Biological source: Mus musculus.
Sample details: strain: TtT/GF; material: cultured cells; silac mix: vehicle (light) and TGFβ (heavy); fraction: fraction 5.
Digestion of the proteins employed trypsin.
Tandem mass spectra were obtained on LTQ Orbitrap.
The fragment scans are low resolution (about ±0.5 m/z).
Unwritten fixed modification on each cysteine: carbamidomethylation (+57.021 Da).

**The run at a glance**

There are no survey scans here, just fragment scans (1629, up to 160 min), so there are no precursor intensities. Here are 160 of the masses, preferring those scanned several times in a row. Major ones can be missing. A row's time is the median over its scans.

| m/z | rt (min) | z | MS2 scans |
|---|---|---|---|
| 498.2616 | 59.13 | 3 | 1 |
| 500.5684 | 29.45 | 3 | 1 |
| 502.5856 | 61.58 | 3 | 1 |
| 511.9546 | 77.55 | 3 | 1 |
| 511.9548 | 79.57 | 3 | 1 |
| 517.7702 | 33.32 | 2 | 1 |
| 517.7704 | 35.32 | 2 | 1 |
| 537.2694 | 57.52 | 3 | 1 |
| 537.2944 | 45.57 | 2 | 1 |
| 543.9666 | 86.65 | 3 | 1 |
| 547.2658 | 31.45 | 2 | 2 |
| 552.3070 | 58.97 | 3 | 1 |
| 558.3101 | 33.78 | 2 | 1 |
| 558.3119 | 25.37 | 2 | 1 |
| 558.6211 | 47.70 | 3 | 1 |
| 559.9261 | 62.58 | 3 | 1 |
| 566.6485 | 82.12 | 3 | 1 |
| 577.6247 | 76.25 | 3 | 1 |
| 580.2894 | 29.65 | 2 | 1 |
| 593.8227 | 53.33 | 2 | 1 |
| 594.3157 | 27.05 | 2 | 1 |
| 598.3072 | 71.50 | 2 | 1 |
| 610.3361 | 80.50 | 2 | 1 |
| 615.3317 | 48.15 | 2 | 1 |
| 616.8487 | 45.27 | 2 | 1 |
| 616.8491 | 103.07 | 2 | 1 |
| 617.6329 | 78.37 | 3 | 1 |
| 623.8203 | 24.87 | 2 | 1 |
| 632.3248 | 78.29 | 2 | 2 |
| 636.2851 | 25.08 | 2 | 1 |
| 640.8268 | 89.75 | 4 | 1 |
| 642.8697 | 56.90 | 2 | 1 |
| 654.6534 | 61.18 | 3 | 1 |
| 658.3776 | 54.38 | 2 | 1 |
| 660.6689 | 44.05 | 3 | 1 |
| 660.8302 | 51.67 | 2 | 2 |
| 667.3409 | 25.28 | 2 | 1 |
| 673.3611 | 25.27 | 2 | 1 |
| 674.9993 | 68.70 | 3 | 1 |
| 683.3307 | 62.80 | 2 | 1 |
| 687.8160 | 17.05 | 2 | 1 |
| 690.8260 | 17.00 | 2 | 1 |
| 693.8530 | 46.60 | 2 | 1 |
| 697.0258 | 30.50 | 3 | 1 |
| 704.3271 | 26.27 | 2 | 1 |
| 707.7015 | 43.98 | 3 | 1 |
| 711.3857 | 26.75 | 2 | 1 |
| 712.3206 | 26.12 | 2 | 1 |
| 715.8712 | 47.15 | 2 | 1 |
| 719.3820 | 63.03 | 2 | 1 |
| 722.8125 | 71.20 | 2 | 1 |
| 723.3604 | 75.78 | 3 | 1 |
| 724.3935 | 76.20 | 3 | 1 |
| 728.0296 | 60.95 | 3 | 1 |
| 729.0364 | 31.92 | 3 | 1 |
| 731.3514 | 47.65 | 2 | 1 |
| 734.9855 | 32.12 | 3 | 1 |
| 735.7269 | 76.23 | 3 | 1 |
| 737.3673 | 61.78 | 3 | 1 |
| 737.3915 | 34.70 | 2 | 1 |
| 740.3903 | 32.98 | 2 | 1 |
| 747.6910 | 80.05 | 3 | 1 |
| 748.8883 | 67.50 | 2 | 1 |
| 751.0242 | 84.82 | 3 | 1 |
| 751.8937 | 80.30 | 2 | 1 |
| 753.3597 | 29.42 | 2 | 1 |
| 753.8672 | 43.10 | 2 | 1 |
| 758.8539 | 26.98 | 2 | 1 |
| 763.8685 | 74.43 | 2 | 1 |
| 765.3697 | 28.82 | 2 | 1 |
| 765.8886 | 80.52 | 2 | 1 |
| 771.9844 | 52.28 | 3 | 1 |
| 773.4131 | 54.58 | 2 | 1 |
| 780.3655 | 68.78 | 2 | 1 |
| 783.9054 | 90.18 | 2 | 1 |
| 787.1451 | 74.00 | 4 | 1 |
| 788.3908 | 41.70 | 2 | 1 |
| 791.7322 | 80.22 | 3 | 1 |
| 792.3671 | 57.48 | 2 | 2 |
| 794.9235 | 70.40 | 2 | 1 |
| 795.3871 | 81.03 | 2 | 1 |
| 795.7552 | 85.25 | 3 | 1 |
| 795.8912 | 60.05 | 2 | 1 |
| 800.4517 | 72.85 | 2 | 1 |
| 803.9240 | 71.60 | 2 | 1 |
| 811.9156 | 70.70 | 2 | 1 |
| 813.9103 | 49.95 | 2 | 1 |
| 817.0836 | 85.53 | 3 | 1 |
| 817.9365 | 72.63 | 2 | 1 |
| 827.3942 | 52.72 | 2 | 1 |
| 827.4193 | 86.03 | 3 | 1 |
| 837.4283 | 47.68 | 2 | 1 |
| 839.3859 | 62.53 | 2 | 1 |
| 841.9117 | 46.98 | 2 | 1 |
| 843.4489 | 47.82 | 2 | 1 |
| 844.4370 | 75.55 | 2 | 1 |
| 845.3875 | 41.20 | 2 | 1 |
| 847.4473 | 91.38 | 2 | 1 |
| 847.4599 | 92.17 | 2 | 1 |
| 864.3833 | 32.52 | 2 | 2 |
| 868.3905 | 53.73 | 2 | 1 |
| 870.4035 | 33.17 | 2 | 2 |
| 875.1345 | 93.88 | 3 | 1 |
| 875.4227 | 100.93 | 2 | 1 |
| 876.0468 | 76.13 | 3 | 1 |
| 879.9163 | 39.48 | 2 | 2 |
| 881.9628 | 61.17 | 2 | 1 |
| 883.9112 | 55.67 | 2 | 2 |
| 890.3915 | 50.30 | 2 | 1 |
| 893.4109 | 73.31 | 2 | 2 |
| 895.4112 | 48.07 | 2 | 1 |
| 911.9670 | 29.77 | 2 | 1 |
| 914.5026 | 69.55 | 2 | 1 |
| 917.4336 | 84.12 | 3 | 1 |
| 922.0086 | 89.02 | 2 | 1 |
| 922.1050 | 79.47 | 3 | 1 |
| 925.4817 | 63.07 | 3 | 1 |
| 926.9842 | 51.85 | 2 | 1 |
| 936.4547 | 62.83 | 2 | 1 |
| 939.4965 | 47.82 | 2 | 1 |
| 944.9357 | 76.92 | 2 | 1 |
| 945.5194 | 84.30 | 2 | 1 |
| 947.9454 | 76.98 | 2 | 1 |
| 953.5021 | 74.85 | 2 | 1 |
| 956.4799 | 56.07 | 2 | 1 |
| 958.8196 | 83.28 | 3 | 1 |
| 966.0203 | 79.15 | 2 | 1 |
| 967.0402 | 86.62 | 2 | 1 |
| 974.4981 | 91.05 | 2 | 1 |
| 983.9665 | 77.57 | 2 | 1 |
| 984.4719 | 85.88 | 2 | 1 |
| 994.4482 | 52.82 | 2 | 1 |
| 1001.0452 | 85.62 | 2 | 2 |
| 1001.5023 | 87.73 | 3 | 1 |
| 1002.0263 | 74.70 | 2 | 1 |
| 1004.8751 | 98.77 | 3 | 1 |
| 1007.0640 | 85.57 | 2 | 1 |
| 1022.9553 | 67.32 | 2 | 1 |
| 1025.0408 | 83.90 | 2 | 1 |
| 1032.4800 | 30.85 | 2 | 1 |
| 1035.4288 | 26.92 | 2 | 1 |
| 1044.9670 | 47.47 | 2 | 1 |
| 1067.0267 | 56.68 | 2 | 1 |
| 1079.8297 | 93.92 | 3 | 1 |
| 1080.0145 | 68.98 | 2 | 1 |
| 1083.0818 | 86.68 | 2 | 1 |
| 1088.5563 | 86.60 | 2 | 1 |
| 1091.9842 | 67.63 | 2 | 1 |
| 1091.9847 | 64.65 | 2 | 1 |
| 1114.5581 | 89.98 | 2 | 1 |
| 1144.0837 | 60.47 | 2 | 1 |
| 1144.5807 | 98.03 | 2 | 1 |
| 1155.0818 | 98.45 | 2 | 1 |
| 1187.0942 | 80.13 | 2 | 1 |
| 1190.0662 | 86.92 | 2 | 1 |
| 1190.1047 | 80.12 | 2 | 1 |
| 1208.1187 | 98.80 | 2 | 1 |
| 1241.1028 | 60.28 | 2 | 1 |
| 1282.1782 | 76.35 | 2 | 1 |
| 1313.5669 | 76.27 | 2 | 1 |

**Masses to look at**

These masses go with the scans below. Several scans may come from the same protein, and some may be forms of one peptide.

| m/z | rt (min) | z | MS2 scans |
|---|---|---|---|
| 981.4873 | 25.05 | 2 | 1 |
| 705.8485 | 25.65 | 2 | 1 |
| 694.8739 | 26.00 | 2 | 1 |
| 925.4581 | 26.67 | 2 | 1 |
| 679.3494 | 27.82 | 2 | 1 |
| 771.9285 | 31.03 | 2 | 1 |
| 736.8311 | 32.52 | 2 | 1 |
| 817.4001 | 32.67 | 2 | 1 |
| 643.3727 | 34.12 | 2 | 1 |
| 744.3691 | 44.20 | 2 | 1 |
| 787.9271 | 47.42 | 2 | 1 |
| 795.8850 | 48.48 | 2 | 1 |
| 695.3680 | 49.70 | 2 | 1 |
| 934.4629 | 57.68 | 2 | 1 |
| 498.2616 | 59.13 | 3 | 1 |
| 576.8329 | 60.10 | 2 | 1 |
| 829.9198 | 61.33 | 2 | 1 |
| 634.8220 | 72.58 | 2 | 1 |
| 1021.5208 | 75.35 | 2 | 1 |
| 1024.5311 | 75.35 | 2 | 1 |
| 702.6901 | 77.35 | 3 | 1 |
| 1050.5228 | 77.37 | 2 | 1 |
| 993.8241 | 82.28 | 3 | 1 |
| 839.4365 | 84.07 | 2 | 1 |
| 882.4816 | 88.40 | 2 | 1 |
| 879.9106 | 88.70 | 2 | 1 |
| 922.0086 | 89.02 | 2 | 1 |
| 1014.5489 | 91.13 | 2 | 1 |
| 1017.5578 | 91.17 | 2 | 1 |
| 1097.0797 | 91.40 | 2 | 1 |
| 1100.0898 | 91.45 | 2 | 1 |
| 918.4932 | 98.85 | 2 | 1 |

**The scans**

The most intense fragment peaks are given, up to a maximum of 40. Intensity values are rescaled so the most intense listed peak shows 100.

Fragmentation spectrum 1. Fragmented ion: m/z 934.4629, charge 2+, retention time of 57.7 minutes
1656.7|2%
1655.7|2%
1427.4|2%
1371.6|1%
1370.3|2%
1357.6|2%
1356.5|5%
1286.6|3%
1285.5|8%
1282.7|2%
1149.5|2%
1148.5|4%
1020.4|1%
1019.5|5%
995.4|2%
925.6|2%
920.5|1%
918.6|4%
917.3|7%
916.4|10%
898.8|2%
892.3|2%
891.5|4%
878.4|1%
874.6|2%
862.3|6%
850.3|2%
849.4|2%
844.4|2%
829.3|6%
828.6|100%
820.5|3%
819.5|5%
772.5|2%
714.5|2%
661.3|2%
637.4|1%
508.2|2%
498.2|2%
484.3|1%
Sequence: LVPMAAHEASSLYSEEK[Label:13C(6)]
Estimated confidence: near certain, 99%
Fragment annotation: 498.2 [y4]; 661.3 [y5]; 828.6 [y15^2+]; 844.4 [y7-17]; 849.4 [b8]; 1019.5 [y9]; 1020.4 [y9 13C]; 1148.5 [y10]; 1149.5 [y10 13C]; 1285.5 [y11]; 1286.6 [y11 13C]; 1356.5 [y12]; 1357.6 [y12 13C]; 1427.4 [y13]; 1655.7 [y15]; 1656.7 [y15 13C]

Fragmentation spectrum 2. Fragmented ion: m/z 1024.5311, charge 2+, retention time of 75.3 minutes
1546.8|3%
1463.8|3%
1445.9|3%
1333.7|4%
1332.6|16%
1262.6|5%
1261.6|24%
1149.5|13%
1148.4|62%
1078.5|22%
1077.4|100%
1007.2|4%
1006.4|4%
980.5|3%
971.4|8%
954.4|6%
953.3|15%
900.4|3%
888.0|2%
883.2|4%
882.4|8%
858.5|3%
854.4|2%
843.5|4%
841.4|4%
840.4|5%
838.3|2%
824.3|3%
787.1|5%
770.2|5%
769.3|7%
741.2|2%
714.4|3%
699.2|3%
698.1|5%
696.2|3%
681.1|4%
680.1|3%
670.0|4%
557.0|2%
Sequence: CLVETLALAPHEEYIQR[Label:13C(6)]
Estimated confidence: near certain, 99%
Fragment annotation: 696.2 [y5-18]; 698.1 [b6-18]; 714.4 [y5]; 769.3 [b7-18]; 787.1 [b7]; 838.3 [y14^2+]; 843.5 [y6]; 882.4 [b8-18]; 883.2 [b8-18 13C]; 888.0 [y15^2+]; 900.4 [b8]; 953.3 [b9-18]; 954.4 [b9-18 13C]; 971.4 [b9]; 980.5 [y7]; 1077.4 [y8]; 1078.5 [y8 13C]; 1148.4 [y9]; 1149.5 [y9 13C]; 1261.6 [y10]; 1262.6 [y10 13C]; 1332.6 [y11]; 1333.7 [y11 13C]; 1463.8 [b13]; 1546.8 [y13]

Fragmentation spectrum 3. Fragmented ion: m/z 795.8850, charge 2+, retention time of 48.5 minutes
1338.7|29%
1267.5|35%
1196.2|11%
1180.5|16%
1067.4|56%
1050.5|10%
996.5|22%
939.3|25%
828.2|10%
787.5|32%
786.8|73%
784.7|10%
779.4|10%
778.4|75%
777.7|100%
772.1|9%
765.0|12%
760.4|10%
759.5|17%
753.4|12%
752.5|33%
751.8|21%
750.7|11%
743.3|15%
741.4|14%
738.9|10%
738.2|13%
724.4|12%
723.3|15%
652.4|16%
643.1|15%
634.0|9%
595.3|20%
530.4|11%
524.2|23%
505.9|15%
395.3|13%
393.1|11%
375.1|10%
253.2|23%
Sequence: DHASIQMNVAEVDR[Label:13C(6)]
Estimated confidence: near certain, 99%
Fragment annotation: 253.2 [b2]; 393.1 [b4-18]; 395.3 [y3]; 524.2 [y4 or b5]; 595.3 [y5]; 652.4 [b6]; 786.8 [p-18^2+]; 939.3 [y8]; 996.5 [b9]; 1050.5 [b10-17 or y9-17]; 1067.4 [y9 or b10]; 1180.5 [y10]; 1267.5 [y11]; 1338.7 [y12]

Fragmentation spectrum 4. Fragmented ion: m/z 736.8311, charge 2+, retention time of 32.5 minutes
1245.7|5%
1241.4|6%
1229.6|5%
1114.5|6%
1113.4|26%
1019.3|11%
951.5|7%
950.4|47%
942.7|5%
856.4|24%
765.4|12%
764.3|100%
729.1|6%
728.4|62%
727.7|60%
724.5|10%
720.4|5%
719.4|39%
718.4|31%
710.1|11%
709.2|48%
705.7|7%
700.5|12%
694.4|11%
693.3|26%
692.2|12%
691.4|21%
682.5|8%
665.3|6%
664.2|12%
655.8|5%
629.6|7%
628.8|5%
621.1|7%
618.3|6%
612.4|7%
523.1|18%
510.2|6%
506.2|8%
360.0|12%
Sequence: CAQYWPQQEEK[Label:13C(6)]
Estimated confidence: very likely, 85%
Fragment annotation: 360.0 [b3]; 506.2 [b4-17]; 523.1 [b4]; 612.4 [y9-18^2+]; 709.2 [b5]; 710.1 [b5 13C]; 727.7 [p-18^2+]; 764.3 [y6]; 765.4 [y6 13C]; 950.4 [y7]; 951.5 [y7 13C]; 1113.4 [y8]; 1114.5 [y8 13C]; 1241.4 [y9]

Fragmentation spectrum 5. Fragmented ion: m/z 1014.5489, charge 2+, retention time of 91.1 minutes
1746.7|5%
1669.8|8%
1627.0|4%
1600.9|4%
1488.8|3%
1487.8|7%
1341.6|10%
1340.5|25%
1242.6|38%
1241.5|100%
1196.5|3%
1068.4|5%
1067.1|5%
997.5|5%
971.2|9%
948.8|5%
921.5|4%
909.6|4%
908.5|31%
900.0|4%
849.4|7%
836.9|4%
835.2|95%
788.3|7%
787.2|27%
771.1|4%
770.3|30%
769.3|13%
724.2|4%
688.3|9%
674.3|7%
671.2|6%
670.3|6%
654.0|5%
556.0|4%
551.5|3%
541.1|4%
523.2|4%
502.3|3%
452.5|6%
Sequence: NTVILFVPQQEAWVVER
Estimated confidence: very likely, 90%
Fragment annotation: 502.3 [y4]; 523.2 [b5-18]; 541.1 [b5]; 688.3 [y5 or b6]; 769.3 [b7-18]; 770.3 [b7-17]; 787.2 [b7]; 788.3 [b7 13C]; 1241.5 [y10]; 1242.6 [y10 13C]; 1340.5 [y11]; 1341.6 [y11 13C]; 1600.9 [y13]

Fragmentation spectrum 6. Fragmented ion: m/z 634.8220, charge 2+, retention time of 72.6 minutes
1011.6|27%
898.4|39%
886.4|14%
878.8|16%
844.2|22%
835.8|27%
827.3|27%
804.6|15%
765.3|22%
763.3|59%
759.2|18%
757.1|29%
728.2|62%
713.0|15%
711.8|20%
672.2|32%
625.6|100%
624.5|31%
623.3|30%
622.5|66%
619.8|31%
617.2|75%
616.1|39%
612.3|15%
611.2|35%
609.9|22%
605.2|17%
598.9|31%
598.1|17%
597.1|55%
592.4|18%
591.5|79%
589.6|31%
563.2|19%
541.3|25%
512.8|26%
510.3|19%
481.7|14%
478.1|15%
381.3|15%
Sequence: AWIAVMSEAER[Label:13C(6)]
Estimated confidence: near certain, 99%
Fragment annotation: 541.3 [b5]; 597.1 [y5]; 598.1 [y5 13C]; 625.6 [p-18^2+]; 672.2 [b6]; 728.2 [y6]; 759.2 [b7]; 827.3 [y7]; 898.4 [y8]; 1011.6 [y9]

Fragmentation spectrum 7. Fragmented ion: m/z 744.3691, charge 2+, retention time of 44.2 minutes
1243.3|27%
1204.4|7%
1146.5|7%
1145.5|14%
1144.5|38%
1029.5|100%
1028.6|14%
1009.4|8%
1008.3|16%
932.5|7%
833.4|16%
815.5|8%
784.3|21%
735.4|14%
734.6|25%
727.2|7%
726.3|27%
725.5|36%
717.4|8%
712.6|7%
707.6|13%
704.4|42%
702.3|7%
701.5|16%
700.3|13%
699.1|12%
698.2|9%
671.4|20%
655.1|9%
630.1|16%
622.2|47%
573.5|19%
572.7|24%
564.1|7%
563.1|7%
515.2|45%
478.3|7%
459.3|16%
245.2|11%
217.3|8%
Sequence: MIVDPVEPHGEMK[Label:13C(6)]
Estimated confidence: near certain, 99%
Fragment annotation: 217.3 [a2]; 245.2 [b2]; 459.3 [b4]; 515.2 [y9^2+]; 572.7 [y10^2+]; 622.2 [y11^2+]; 704.4 [y6]; 784.3 [b7]; 815.5 [y7-18]; 833.4 [y7]; 932.5 [y8]; 1029.5 [y9]; 1144.5 [y10]; 1145.5 [y10 13C]; 1204.4 [b11]

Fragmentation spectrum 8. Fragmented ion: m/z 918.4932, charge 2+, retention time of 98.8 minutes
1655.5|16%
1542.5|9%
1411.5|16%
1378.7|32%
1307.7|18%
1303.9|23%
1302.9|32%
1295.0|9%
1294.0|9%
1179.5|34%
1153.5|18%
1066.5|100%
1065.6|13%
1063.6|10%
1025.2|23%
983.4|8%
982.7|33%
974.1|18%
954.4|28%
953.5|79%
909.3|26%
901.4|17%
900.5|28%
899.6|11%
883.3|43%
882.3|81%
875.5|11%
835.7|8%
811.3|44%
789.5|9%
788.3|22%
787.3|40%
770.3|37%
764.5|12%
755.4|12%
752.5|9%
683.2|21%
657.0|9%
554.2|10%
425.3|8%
Sequence: MVGGIAQIIAAQEEMLR[Label:13C(6)]
Estimated confidence: near certain, 99%
Fragment annotation: 425.3 [y3]; 554.2 [y4]; 657.0 [b7]; 683.2 [y5]; 770.3 [b8]; 811.3 [y6]; 882.3 [y7]; 909.3 [p-18^2+]; 953.5 [y8]; 1025.2 [b11]; 1066.5 [y9]; 1153.5 [b12]; 1179.5 [y10]; 1307.7 [y11]; 1378.7 [y12]; 1411.5 [b14]; 1542.5 [b15]; 1655.5 [b16]

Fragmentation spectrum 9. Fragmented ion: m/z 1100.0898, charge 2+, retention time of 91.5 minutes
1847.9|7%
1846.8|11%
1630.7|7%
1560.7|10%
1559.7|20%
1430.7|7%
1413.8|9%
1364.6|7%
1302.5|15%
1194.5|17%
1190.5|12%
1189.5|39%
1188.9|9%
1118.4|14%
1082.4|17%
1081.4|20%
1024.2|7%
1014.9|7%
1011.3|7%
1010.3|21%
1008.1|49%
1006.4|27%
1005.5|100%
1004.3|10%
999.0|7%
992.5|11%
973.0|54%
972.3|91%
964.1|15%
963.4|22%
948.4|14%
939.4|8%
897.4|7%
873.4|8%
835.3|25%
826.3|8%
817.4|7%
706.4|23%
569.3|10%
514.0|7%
Sequence: ALAPTWEQLALGLEHSETVK[Label:13C(6)]
Estimated confidence: near certain, 99%
Fragment annotation: 569.3 [y5]; 706.4 [y6]; 817.4 [y7-18]; 835.3 [y7]; 873.4 [y15^2+]; 897.4 [b8]; 948.4 [y8]; 963.4 [y17-18^2+]; 972.3 [y17^2+]; 992.5 [b9-18]; 999.0 [y18-18^2+]; 1005.5 [y9]; 1006.4 [y9 13C]; 1008.1 [y18^2+]; 1010.3 [b9]; 1011.3 [b9 13C]; 1014.9 [b19-18^2+]; 1081.4 [b10]; 1082.4 [b10 13C]; 1118.4 [y10]; 1189.5 [y11]; 1190.5 [y11 13C]; 1194.5 [b11]; 1302.5 [y12]; 1364.6 [b13]; 1430.7 [y13]; 1559.7 [y14]; 1560.7 [y14 13C]; 1630.7 [b15]; 1846.8 [y16 or b17]

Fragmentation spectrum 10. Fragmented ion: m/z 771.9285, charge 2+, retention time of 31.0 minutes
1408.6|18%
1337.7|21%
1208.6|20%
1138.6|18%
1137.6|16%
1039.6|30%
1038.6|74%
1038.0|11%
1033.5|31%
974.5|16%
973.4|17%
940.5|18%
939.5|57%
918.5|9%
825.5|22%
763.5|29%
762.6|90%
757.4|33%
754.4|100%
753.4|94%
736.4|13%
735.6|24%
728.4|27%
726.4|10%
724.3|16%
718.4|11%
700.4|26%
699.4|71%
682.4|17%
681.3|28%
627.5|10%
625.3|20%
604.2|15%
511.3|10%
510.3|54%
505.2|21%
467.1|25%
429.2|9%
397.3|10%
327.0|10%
Sequence: K[Label:13C(6)]AEAVVNTVDISER[Label:13C(6)]
Estimated confidence: near certain, 99%
Fragment annotation: 397.3 [y3]; 505.2 [b5]; 510.3 [y4]; 511.3 [y4 13C]; 604.2 [b6]; 625.3 [y5]; 718.4 [b7]; 724.3 [y6]; 762.6 [p-18^2+]; 825.5 [y7]; 918.5 [b9]; 939.5 [y8]; 940.5 [y8 13C]; 1033.5 [b10]; 1038.6 [y9]; 1039.6 [y9 13C]; 1137.6 [y10]; 1208.6 [y11]; 1337.7 [y12]; 1408.6 [y13]

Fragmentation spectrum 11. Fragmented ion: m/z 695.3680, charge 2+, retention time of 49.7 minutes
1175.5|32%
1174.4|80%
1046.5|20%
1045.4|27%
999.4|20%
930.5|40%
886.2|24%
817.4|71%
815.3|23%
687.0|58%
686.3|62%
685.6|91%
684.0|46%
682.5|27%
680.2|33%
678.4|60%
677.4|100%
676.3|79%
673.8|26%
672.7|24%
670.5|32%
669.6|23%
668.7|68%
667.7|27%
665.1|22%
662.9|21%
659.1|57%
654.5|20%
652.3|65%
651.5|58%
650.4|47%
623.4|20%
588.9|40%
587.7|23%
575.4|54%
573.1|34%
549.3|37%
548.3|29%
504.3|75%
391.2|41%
Sequence: SQEDLEIALTHK[Label:13C(6)]
Estimated confidence: near certain, 99%
Fragment annotation: 391.2 [y3]; 504.3 [y4]; 573.1 [b5]; 575.4 [y5]; 587.7 [y10^2+]; 652.3 [y11^2+]; 686.3 [p-18^2+]; 815.3 [b7]; 817.4 [y7]; 930.5 [y8]; 999.4 [b9]; 1045.4 [y9]; 1046.5 [y9 13C]; 1174.4 [y10]; 1175.5 [y10 13C]

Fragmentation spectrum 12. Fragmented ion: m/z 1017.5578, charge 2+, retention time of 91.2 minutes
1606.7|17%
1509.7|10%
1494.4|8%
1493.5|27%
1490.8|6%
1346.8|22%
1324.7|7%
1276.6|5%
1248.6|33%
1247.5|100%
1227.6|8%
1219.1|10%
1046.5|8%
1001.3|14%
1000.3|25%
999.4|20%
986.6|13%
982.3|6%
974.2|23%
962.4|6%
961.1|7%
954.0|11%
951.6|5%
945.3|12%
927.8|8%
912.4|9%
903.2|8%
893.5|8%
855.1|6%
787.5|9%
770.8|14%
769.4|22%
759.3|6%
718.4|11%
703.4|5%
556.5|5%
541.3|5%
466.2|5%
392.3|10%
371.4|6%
Relative to scan 5, the neutral mass is about 6.02 Da heavier. Recurring here: that scan's b5 and b7. Shifted by that mass: scan 5's y10 to 1247.5, y11 to 1346.8, y13 to 1606.7.
Sequence: NTVILFVPQQEAWVVER[Label:13C(6)]
Estimated confidence: very likely, 90%
Fragment annotation: 541.3 [b5]; 759.3 [a7]; 769.4 [b7-18]; 787.5 [b7]; 951.6 [y16-18^2+]; 1247.5 [y10]; 1248.6 [y10 13C]; 1346.8 [y11]; 1493.5 [y12]; 1494.4 [y12 13C]; 1509.7 [b13-17]; 1606.7 [y13]

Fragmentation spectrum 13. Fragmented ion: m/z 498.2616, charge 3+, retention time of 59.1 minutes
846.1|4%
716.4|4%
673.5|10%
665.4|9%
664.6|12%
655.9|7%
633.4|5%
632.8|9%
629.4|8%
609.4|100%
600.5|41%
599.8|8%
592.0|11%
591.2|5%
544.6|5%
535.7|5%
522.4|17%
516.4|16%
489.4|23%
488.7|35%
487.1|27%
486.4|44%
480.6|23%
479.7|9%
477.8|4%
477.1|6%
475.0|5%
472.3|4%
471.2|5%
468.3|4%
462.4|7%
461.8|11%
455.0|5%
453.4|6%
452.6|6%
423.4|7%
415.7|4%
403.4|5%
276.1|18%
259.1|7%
Sequence: FQEEENSLLHLK[Label:13C(6)]
Estimated confidence: near certain, 99%
Fragment annotation: 276.1 [b2]; 403.4 [y3]; 415.7 [y7^2+]; 480.6 [y8^2+ or b8-18^2+]; 489.4 [b8^2+]; 516.4 [y4]; 600.5 [y10-18^2+]; 609.4 [y10^2+]; 629.4 [y5]; 664.6 [y11-18^2+]; 673.5 [y11^2+]; 716.4 [y6]

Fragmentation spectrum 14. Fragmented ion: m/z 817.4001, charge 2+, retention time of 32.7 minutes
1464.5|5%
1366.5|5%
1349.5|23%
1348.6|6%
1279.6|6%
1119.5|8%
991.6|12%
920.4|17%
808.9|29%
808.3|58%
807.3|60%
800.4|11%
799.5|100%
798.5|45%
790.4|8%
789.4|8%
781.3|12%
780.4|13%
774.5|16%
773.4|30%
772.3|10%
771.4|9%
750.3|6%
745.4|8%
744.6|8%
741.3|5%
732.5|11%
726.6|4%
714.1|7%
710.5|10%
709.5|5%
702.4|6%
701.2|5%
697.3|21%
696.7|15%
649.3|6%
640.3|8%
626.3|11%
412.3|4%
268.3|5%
Sequence: QLLCGAAIGTHEDDK[Label:13C(6)]
Estimated confidence: near certain, 99%
Fragment annotation: 268.3 [y2]; 626.3 [b6-17]; 640.3 [y12^2+]; 649.3 [y5]; 696.7 [y13^2+]; 697.3 [b7-17]; 714.1 [b7]; 732.5 [b14-18^2+ or y6-18]; 741.3 [b14^2+]; 744.6 [y14-18^2+]; 750.3 [y6]; 789.4 [y7-18]; 799.5 [a8]; 807.3 [y7]; 920.4 [y8]; 991.6 [y9]; 1119.5 [y11]; 1279.6 [y12]; 1348.6 [b13-18]; 1349.5 [b13-17]; 1366.5 [b13]; 1464.5 [b14-17]

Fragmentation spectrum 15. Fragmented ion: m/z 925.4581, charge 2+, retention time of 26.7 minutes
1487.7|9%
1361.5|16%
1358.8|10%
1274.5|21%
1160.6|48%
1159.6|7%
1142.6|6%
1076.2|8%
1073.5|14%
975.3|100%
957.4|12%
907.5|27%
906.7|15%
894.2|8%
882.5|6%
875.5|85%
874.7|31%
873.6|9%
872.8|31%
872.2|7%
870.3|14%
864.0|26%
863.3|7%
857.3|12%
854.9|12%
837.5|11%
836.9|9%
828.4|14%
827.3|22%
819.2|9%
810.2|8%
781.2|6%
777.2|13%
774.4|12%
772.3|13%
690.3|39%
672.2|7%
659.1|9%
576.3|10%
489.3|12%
Sequence: K[Label:13C(6)]PASVSPTTPTSPTEGEAS
Estimated confidence: near certain, 99%
Fragment annotation: 489.3 [b5]; 576.3 [b6]; 672.2 [y7-18]; 690.3 [y7]; 774.4 [b8]; 777.2 [y8]; 837.5 [b17^2+]; 872.8 [b18^2+]; 875.5 [b9]; 957.4 [y10-18]; 975.3 [y10]; 1073.5 [b11]; 1142.6 [b12-18]; 1159.6 [y12-18]; 1160.6 [b12]; 1274.5 [y13]; 1358.8 [b14]; 1361.5 [y14]; 1487.7 [b15]

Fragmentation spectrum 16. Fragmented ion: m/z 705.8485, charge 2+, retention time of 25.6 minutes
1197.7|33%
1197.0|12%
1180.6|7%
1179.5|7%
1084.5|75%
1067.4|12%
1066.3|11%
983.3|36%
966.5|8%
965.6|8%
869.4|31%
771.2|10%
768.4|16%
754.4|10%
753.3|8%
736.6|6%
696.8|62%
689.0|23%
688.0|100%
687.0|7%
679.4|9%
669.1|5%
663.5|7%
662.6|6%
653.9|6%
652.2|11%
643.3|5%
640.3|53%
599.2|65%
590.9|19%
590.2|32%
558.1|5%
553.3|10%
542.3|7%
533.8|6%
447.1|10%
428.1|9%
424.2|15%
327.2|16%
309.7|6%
Sequence: NVLTNTQSENER[Label:13C(6)]
Estimated confidence: near certain, 99%
Fragment annotation: 327.2 [b3]; 424.2 [y3]; 428.1 [b4]; 533.8 [y9-18^2+]; 542.3 [b5]; 553.3 [y4]; 599.2 [y10^2+]; 640.3 [y5]; 643.3 [b6]; 696.8 [p-18^2+]; 753.3 [b7-18]; 754.4 [b7-17]; 768.4 [y6]; 771.2 [b7]; 869.4 [y7]; 965.6 [y8-18]; 966.5 [y8-17]; 983.3 [y8]; 1067.4 [y9-17]; 1084.5 [y9]; 1179.5 [y10-18]; 1197.7 [y10]

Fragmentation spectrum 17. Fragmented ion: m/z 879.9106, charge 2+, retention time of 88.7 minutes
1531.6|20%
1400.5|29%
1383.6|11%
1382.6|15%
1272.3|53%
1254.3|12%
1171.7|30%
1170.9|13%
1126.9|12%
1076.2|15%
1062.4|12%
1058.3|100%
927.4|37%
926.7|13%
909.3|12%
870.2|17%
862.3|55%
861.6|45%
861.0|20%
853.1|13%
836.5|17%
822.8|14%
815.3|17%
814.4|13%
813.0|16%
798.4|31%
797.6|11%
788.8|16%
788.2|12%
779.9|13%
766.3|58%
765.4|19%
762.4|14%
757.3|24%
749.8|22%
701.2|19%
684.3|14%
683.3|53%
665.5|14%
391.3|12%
Sequence: NLMQTLMEDYETHK[Label:13C(6)]
Estimated confidence: near certain, 99%
Fragment annotation: 391.3 [y3]; 683.3 [y5]; 701.2 [b6]; 757.3 [y12-18^2+]; 766.3 [y12^2+]; 798.4 [y6]; 814.4 [b7-18]; 815.3 [b7-17]; 822.8 [y13^2+]; 909.3 [y7-18]; 927.4 [y7]; 1058.3 [y8]; 1076.2 [b9]; 1171.7 [y9]; 1272.3 [y10]; 1382.6 [y11-18]; 1383.6 [y11-18 13C]; 1400.5 [y11]; 1531.6 [y12]

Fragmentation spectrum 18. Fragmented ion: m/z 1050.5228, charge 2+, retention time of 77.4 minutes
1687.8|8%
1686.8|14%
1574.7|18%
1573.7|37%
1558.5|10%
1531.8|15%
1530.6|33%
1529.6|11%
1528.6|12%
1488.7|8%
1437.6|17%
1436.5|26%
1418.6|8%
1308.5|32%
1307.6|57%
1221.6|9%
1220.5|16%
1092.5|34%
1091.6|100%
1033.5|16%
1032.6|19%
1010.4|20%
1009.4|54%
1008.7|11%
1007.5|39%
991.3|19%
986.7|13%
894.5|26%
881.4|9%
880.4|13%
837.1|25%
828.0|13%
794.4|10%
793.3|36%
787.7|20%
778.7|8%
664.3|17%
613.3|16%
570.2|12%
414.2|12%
Sequence: GAALDVHESEPFSFAQGPLK
Estimated confidence: near certain, 99%
Fragment annotation: 414.2 [y4]; 613.3 [y6]; 664.3 [b7]; 787.7 [y14^2+]; 793.3 [b8]; 794.4 [b8 13C]; 828.0 [y15-18^2+]; 837.1 [y15^2+]; 880.4 [b9]; 881.4 [b9 13C]; 894.5 [y16^2+]; 986.7 [y18^2+]; 1009.4 [b10]; 1010.4 [b10 13C]; 1091.6 [y10]; 1092.5 [y10 13C]; 1220.5 [y11]; 1221.6 [y11 13C]; 1307.6 [y12]; 1308.5 [y12 13C]; 1418.6 [y13-18]; 1436.5 [y13]; 1437.6 [y13 13C]; 1530.6 [a15]; 1558.5 [b15]; 1573.7 [y14]; 1574.7 [y14 13C]; 1686.8 [b16]; 1687.8 [b16 13C]

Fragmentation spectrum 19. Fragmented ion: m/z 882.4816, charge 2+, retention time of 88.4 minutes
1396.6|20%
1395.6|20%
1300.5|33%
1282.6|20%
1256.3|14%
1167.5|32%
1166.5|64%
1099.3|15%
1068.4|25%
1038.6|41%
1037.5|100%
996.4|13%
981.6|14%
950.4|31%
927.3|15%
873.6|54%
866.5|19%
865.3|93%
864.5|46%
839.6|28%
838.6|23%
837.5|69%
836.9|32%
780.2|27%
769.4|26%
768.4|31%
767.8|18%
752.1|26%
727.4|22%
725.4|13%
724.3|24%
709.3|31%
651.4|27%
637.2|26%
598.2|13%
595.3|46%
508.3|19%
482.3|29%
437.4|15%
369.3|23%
Sequence: GFGSDK[Label:13C(6)]ESILELITSR[Label:13C(6)]
Estimated confidence: near certain, 99%
Fragment annotation: 369.3 [y3]; 482.3 [y4]; 595.3 [y5]; 598.2 [b6]; 709.3 [b7-18]; 724.3 [y6]; 725.4 [y6 13C]; 727.4 [b7]; 752.1 [y13^2+]; 780.2 [y14^2+]; 837.5 [y7]; 838.6 [y7 13C]; 873.6 [p-18^2+]; 927.3 [b9]; 950.4 [y8]; 1037.5 [y9]; 1038.6 [y9 13C]; 1166.5 [y10]; 1167.5 [y10 13C]; 1282.6 [b12]; 1300.5 [y11]; 1395.6 [b13]; 1396.6 [b13 13C]

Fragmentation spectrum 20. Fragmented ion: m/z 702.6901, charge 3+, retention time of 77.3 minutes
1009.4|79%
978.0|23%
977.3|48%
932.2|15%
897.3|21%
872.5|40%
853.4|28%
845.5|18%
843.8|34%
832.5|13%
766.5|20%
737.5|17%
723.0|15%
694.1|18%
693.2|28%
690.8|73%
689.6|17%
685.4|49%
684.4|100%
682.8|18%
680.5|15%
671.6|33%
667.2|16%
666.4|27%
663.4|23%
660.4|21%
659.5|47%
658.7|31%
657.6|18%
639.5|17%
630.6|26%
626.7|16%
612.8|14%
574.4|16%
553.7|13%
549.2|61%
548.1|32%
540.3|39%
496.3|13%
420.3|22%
Against scan 18, the neutral mass is about 6.02 Da heavier. Recurring here: that scan's b10. Moved by the same mass, divided by the ion's charge: that scan's y4 to 420.3, y16^2+ to 897.3.
Sequence: GAALDVHESEPFSFAQGPLK[Label:13C(6)]
Estimated confidence: near certain, 99%
Fragment annotation: 420.3 [y4]; 496.3 [b10-18^2+]; 548.1 [y5]; 549.2 [y10^2+]; 553.7 [b11^2+]; 657.6 [y12^2+]; 766.5 [y7]; 843.8 [b16^2+]; 853.4 [y8]; 872.5 [b17^2+]; 897.3 [y16^2+]; 977.3 [b19^2+]; 1009.4 [b10]

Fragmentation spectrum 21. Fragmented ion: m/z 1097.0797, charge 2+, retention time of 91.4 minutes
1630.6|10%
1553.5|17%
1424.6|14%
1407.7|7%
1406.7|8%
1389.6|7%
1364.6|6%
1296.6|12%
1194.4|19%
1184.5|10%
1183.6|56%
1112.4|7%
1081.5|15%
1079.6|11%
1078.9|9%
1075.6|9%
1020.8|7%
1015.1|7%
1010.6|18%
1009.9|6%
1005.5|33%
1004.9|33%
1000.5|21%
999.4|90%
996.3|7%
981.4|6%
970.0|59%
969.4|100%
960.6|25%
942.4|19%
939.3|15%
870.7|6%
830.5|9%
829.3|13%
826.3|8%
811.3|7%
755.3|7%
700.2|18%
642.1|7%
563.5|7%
Against scan 9, the neutral mass is about 6.02 Da lighter. Recurring here: scan 9's b9, b10, b11, b13 and b15. Shifted by that mass: scan 9's y6 to 700.2, y7 to 829.3, y8 to 942.4, y9 to 999.4, y10 to 1112.4.
Sequence: ALAPTWEQLALGLEHSETVK
Estimated confidence: near certain, 99%
Fragment annotation: 700.2 [y6]; 811.3 [y7-18]; 829.3 [y7]; 870.7 [y15^2+]; 942.4 [y8]; 960.6 [y17-18^2+]; 969.4 [y17^2+]; 981.4 [y9-18]; 999.4 [y9]; 1000.5 [y9 13C]; 1004.9 [y18^2+]; 1010.6 [b9]; 1081.5 [b10]; 1112.4 [y10]; 1183.6 [y11]; 1184.5 [y11 13C]; 1194.4 [b11]; 1296.6 [y12]; 1364.6 [b13]; 1406.7 [y13-18]; 1424.6 [y13]; 1553.5 [y14]; 1630.6 [b15]

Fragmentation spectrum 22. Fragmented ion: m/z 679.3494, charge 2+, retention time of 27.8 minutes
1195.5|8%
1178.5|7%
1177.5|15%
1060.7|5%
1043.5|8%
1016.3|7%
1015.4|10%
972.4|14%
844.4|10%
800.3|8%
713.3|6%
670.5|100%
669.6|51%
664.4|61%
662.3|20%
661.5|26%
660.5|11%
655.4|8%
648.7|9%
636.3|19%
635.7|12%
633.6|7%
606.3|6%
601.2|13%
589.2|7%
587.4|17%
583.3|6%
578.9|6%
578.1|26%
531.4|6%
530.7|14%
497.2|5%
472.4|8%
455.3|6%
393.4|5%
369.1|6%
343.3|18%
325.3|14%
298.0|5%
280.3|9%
Sequence: SPLAQMEEER[Label:13C(6)]R[Label:13C(6)]
Estimated confidence: near certain, 99%
Fragment annotation: 280.3 [b3-18]; 298.0 [b3]; 325.3 [y2-18]; 343.3 [y2]; 369.1 [b4]; 455.3 [y3-17]; 472.4 [y3]; 497.2 [b5]; 530.7 [y8^2+]; 583.3 [y4-18]; 587.4 [y9^2+]; 589.2 [b10^2+]; 601.2 [y4]; 635.7 [y10^2+]; 670.5 [p-18^2+]; 713.3 [y5-17]; 844.4 [y6-17]; 972.4 [y7-17]; 1015.4 [b9]; 1016.3 [b9 13C]; 1043.5 [y8-17]; 1060.7 [y8]; 1177.5 [b10]; 1178.5 [b10 13C]

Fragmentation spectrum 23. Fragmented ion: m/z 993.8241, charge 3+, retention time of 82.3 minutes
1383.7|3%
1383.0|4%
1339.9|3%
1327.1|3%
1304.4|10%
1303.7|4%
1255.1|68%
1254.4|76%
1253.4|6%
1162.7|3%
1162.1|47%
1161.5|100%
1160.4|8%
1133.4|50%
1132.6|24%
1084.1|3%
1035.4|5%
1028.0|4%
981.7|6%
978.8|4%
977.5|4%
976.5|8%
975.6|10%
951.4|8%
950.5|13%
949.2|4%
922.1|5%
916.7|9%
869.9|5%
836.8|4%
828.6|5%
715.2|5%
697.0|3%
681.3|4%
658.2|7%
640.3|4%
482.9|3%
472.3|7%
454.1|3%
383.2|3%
Sequence: ITSAVWGPLGECVIAGHESGELNQYSAK[Label:13C(6)]
Estimated confidence: very likely, 90%
Fragment annotation: 454.1 [b5-18]; 472.3 [b5]; 640.3 [b6-18]; 658.2 [b6]; 715.2 [b7]; 836.8 [y23^3+]; 869.9 [y24^3+]; 916.7 [y26-18^3+ or y26-17^3+]; 950.5 [y27-18^3+ or y27-17^3+]; 1028.0 [y19^2+]; 1132.6 [b22^2+]; 1133.4 [y21^2+]; 1161.5 [y22^2+]; 1254.4 [y23^2+]; 1304.4 [y24^2+]; 1383.0 [y26^2+]

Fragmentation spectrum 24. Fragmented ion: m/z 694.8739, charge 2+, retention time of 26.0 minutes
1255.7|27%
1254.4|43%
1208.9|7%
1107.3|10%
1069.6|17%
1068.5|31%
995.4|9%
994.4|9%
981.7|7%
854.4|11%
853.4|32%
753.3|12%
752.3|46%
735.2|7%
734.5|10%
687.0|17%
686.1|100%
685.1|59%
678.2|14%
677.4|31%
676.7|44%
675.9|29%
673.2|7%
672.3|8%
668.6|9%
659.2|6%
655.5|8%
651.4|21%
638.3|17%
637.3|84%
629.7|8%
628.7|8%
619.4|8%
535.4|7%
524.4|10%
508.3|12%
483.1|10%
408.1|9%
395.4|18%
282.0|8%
Sequence: K[Label:13C(6)]GESQTDIEITR[Label:13C(6)]
Estimated confidence: near certain, 99%
Fragment annotation: 282.0 [y2]; 395.4 [y3]; 408.1 [b4]; 508.3 [a5]; 524.4 [y4]; 637.3 [y5 or b6]; 686.1 [p-18^2+]; 752.3 [y6 or b7]; 853.4 [y7]; 854.4 [y7 13C]; 994.4 [b9]; 1068.5 [y9]; 1069.6 [y9 13C]; 1254.4 [y11]

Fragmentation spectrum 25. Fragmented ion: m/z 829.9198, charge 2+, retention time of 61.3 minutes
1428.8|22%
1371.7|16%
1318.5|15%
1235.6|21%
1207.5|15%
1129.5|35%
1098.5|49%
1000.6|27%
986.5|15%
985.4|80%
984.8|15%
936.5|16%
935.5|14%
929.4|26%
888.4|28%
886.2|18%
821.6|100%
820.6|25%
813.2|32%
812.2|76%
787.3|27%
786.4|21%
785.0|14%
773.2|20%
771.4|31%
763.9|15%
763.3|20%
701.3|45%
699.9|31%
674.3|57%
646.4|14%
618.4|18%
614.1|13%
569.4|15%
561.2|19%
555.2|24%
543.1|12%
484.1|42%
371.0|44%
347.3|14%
Sequence: LFYHIVDSDEVSTK[Label:13C(6)]
Estimated confidence: near certain, 99%
Fragment annotation: 543.1 [b4-18]; 561.2 [b4]; 569.4 [y5]; 618.4 [y11^2+]; 646.4 [a5]; 674.3 [b5]; 699.9 [y12^2+]; 771.4 [y7]; 773.2 [b6]; 886.2 [y8]; 888.4 [b7]; 985.4 [y9]; 986.5 [y9 13C]; 1098.5 [y10]; 1235.6 [y11]; 1318.5 [b11]

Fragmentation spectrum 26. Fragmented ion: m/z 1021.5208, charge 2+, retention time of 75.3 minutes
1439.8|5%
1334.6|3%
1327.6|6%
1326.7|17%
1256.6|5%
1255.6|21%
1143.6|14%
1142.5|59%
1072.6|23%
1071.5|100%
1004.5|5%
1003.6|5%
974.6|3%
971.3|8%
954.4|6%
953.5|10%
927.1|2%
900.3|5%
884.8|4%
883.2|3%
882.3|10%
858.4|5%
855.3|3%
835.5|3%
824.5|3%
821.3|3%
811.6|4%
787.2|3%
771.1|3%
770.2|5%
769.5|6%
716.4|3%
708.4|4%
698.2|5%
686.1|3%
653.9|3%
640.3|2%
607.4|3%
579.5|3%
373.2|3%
Compared with scan 2, this peptide measures about 6.02 Da lighter. Moved by the same mass: that scan's y5 to 708.4, y8 to 1071.5, y9 to 1142.5, y10 to 1255.6, y11 to 1326.7.
Sequence: CLVETLALAPHEEYIQR
Estimated confidence: near certain, 99%
Fragment annotation: 373.2 [b3]; 698.2 [b6-18]; 708.4 [y5]; 716.4 [b6]; 769.5 [b7-18]; 835.5 [y14^2+]; 882.3 [b8-18]; 883.2 [b8-18 13C]; 953.5 [b9-18]; 954.4 [b9-18 13C]; 1071.5 [y8]; 1072.6 [y8 13C]; 1142.5 [y9]; 1143.6 [y9 13C]; 1255.6 [y10]; 1256.6 [y10 13C]; 1326.7 [y11]; 1327.6 [y11 13C]; 1334.6 [b12]; 1439.8 [y12]

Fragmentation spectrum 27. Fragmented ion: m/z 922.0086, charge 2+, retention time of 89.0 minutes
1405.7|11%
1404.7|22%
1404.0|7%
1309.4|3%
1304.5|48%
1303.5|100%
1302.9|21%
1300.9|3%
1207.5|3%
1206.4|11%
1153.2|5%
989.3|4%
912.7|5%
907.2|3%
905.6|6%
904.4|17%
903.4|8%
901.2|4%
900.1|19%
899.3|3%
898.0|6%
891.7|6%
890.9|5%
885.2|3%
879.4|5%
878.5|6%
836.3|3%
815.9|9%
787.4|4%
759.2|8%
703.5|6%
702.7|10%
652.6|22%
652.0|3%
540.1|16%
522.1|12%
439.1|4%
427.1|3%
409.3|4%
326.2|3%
Sequence: VILITPPPLCEAAWEK[Label:13C(6)]
Estimated confidence: very likely, 90%
Fragment annotation: 326.2 [b3]; 439.1 [b4]; 522.1 [b5-18 or y4-17]; 540.1 [b5]; 652.6 [y11^2+]; 702.7 [y12^2+]; 759.2 [y13^2+]; 815.9 [y14^2+]; 899.3 [y7]; 1206.4 [y10]; 1207.5 [y10 13C]; 1303.5 [y11]; 1404.7 [y12]; 1405.7 [y12 13C]

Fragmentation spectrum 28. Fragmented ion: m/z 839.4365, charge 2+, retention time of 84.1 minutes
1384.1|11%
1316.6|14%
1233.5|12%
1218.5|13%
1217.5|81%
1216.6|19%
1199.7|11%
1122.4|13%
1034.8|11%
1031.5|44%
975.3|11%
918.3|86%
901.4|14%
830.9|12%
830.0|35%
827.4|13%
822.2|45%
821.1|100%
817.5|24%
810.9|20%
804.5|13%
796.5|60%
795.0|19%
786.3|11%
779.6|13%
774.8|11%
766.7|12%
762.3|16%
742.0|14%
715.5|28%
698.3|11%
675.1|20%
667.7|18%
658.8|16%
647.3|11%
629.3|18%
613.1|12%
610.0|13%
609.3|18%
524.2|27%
Sequence: TFLVWINEEDHLR[Label:13C(6)]
Estimated confidence: near certain, 99%
Fragment annotation: 609.3 [y9^2+]; 629.3 [b5-18]; 647.3 [b5]; 658.8 [y10^2+]; 715.5 [y11^2+]; 786.3 [y6-18]; 804.5 [y6]; 830.0 [p-18^2+]; 901.4 [y7-17]; 918.3 [y7]; 1031.5 [y8]; 1217.5 [y9]; 1218.5 [y9 13C]; 1316.6 [y10]

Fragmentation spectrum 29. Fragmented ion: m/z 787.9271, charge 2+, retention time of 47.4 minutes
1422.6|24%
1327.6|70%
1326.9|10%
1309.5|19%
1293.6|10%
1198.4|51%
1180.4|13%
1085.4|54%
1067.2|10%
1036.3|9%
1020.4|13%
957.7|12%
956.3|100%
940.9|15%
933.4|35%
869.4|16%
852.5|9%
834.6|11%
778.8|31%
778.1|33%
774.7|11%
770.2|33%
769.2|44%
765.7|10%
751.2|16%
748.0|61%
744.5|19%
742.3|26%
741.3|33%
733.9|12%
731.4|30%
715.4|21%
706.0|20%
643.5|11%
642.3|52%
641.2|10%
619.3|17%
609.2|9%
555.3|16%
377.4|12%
Sequence: LK[Label:13C(6)]ELESQVSCLEK[Label:13C(6)]
Estimated confidence: near certain, 99%
Fragment annotation: 377.4 [b3]; 555.3 [y4]; 619.3 [b5]; 642.3 [y5]; 643.5 [y5 13C]; 706.0 [b6]; 731.4 [y12^2+]; 741.3 [y6]; 778.8 [p-18^2+]; 869.4 [y7]; 933.4 [b8]; 956.3 [y8]; 1020.4 [b9]; 1085.4 [y9]; 1180.4 [b10]; 1198.4 [y10]; 1293.6 [b11]; 1309.5 [y11-18]; 1327.6 [y11]; 1422.6 [b12]

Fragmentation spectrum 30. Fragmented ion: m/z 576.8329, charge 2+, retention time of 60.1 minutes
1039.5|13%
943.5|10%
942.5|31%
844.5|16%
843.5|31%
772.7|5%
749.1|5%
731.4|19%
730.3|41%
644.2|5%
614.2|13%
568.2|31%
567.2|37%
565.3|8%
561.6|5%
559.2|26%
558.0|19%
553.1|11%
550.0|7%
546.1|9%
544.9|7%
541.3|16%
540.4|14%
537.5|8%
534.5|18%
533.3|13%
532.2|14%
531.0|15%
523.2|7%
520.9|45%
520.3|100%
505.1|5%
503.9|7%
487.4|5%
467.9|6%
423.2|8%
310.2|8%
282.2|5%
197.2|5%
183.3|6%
Sequence: IPVLYGEVEK[Label:13C(6)]
Estimated confidence: near certain, 99%
Fragment annotation: 310.2 [b3]; 423.2 [b4]; 520.3 [y9^2+]; 567.2 [y5]; 730.3 [y6]; 731.4 [y6 13C]; 843.5 [y7]; 844.5 [y7 13C]; 942.5 [y8]; 943.5 [y8 13C]; 1039.5 [y9]

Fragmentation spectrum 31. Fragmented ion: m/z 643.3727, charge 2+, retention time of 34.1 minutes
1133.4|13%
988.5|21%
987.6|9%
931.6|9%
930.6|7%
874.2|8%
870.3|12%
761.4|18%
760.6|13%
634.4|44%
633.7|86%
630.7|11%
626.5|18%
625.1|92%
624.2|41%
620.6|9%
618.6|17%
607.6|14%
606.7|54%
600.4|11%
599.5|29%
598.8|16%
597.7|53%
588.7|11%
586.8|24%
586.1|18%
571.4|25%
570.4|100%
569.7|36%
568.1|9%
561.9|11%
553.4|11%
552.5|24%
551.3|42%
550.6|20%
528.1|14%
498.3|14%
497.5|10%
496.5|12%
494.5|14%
Sequence: LALGGLTEDK[Label:13C(6)]EK[Label:13C(6)]
Estimated confidence: near certain, 99%
Fragment annotation: 551.3 [y10^2+]; 586.8 [y11^2+]; 626.5 [b7]; 761.4 [y6]; 870.3 [b9]; 931.6 [y8]; 987.6 [b10-17]; 988.5 [y9]; 1133.4 [b11]

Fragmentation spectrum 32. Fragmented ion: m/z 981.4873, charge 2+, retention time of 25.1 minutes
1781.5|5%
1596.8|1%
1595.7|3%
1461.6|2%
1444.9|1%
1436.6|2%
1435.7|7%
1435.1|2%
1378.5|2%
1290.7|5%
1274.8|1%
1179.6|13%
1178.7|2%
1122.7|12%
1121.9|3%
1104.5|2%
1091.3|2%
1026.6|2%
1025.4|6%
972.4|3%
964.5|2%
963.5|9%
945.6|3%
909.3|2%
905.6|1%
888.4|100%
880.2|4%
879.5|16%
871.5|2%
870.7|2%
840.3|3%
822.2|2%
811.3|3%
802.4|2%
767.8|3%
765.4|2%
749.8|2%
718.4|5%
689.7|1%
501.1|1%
Sequence: GEPGSVGAQGPPGPSGEEGK[Label:13C(6)]R[Label:13C(6)]
Estimated confidence: near certain, 99%
Fragment annotation: 718.4 [y15^2+]; 765.4 [b9-18]; 767.8 [y16^2+]; 811.3 [y17^2+]; 840.3 [b10]; 871.5 [y8]; 879.5 [y19-18^2+]; 888.4 [y19^2+]; 972.4 [p-18^2+]; 1025.4 [y10]; 1026.6 [y10 13C]; 1122.7 [y11]; 1179.6 [y12]; 1290.7 [y13-17]; 1435.7 [y15]; 1436.6 [y15 13C]; 1461.6 [b17]

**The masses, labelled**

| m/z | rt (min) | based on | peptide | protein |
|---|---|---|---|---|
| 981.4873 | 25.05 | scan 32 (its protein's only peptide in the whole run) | GEPGSVGAQGPPGPSGEEGK[Label:13C(6)]R[Label:13C(6)] | Col1a2 (rests on one peptide) |
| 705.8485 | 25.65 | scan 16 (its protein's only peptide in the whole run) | NVLTNTQSENER[Label:13C(6)] | Bicd2 (rests on one peptide) |
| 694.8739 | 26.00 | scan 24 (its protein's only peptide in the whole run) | K[Label:13C(6)]GESQTDIEITR[Label:13C(6)] | Cct3 (rests on one peptide) |
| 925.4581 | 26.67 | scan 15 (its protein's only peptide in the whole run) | K[Label:13C(6)]PASVSPTTPTSPTEGEAS | Dync1li1 (rests on one peptide) |
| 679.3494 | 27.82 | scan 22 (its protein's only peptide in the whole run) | SPLAQMEEER[Label:13C(6)]R[Label:13C(6)] | Septin7 (rests on one peptide) |
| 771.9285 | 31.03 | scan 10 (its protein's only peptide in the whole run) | K[Label:13C(6)]AEAVVNTVDISER[Label:13C(6)] | Ftsj3 (rests on one peptide) |
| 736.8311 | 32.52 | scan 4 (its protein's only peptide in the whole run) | CAQYWPQQEEK[Label:13C(6)] | Ptpn1 (rests on one peptide) |
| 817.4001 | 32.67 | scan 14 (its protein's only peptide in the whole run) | QLLCGAAIGTHEDDK[Label:13C(6)] | Impdh2 (rests on one peptide) |
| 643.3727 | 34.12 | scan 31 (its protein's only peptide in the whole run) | LALGGLTEDK[Label:13C(6)]EK[Label:13C(6)] | Golgb1 (rests on one peptide) |
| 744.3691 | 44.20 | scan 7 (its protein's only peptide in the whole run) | MIVDPVEPHGEMK[Label:13C(6)] | Trim28 (rests on one peptide) |
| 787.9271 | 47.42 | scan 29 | LK[Label:13C(6)]ELESQVSCLEK[Label:13C(6)] | Rrbp1 |
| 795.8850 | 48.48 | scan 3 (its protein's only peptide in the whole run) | DHASIQMNVAEVDR[Label:13C(6)] | Rps21 (rests on one peptide) |
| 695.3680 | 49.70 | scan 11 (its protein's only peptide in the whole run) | SQEDLEIALTHK[Label:13C(6)] | Mia3 (rests on one peptide) |
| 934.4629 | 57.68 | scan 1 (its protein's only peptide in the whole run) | LVPMAAHEASSLYSEEK[Label:13C(6)] | Ptpn23 (rests on one peptide) |
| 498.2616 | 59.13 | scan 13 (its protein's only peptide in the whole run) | FQEEENSLLHLK[Label:13C(6)] | Pon2 (rests on one peptide) |
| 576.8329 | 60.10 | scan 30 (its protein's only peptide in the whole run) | IPVLYGEVEK[Label:13C(6)] | Mat2b (rests on one peptide) |
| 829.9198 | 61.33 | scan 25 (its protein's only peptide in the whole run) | LFYHIVDSDEVSTK[Label:13C(6)] | Smc3 (rests on one peptide) |
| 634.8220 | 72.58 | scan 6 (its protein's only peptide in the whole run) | AWIAVMSEAER[Label:13C(6)] | Pacsin2 (rests on one peptide) |
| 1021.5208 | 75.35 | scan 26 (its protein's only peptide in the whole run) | CLVETLALAPHEEYIQR | Tmtc3 (rests on one peptide) |
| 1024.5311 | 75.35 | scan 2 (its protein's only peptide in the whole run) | CLVETLALAPHEEYIQR[Label:13C(6)] | Tmtc3 (rests on one peptide) |
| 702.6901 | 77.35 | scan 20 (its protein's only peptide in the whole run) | GAALDVHESEPFSFAQGPLK[Label:13C(6)] | Ctbp2 (rests on one peptide) |
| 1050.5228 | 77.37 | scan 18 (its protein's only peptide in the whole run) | GAALDVHESEPFSFAQGPLK | Ctbp2 (rests on one peptide) |
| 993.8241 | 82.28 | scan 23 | ITSAVWGPLGECVIAGHESGELNQYSAK[Label:13C(6)] | Eif3i |
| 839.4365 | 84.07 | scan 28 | TFLVWINEEDHLR[Label:13C(6)] | Ckb |
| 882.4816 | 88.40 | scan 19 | GFGSDK[Label:13C(6)]ESILELITSR[Label:13C(6)] | Anxa6 |
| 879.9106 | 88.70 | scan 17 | NLMQTLMEDYETHK[Label:13C(6)] | Pakap |
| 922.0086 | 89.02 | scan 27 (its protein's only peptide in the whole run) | VILITPPPLCEAAWEK[Label:13C(6)] | Iah1 (rests on one peptide) |
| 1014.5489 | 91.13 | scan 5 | NTVILFVPQQEAWVVER | Stoml2 |
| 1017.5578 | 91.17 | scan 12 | NTVILFVPQQEAWVVER[Label:13C(6)] | Stoml2 |
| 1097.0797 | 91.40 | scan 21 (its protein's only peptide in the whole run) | ALAPTWEQLALGLEHSETVK | Txndc5 (rests on one peptide) |
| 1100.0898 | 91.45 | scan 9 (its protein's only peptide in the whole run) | ALAPTWEQLALGLEHSETVK[Label:13C(6)] | Txndc5 (rests on one peptide) |
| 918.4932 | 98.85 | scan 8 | MVGGIAQIIAAQEEMLR[Label:13C(6)] | Tln1 |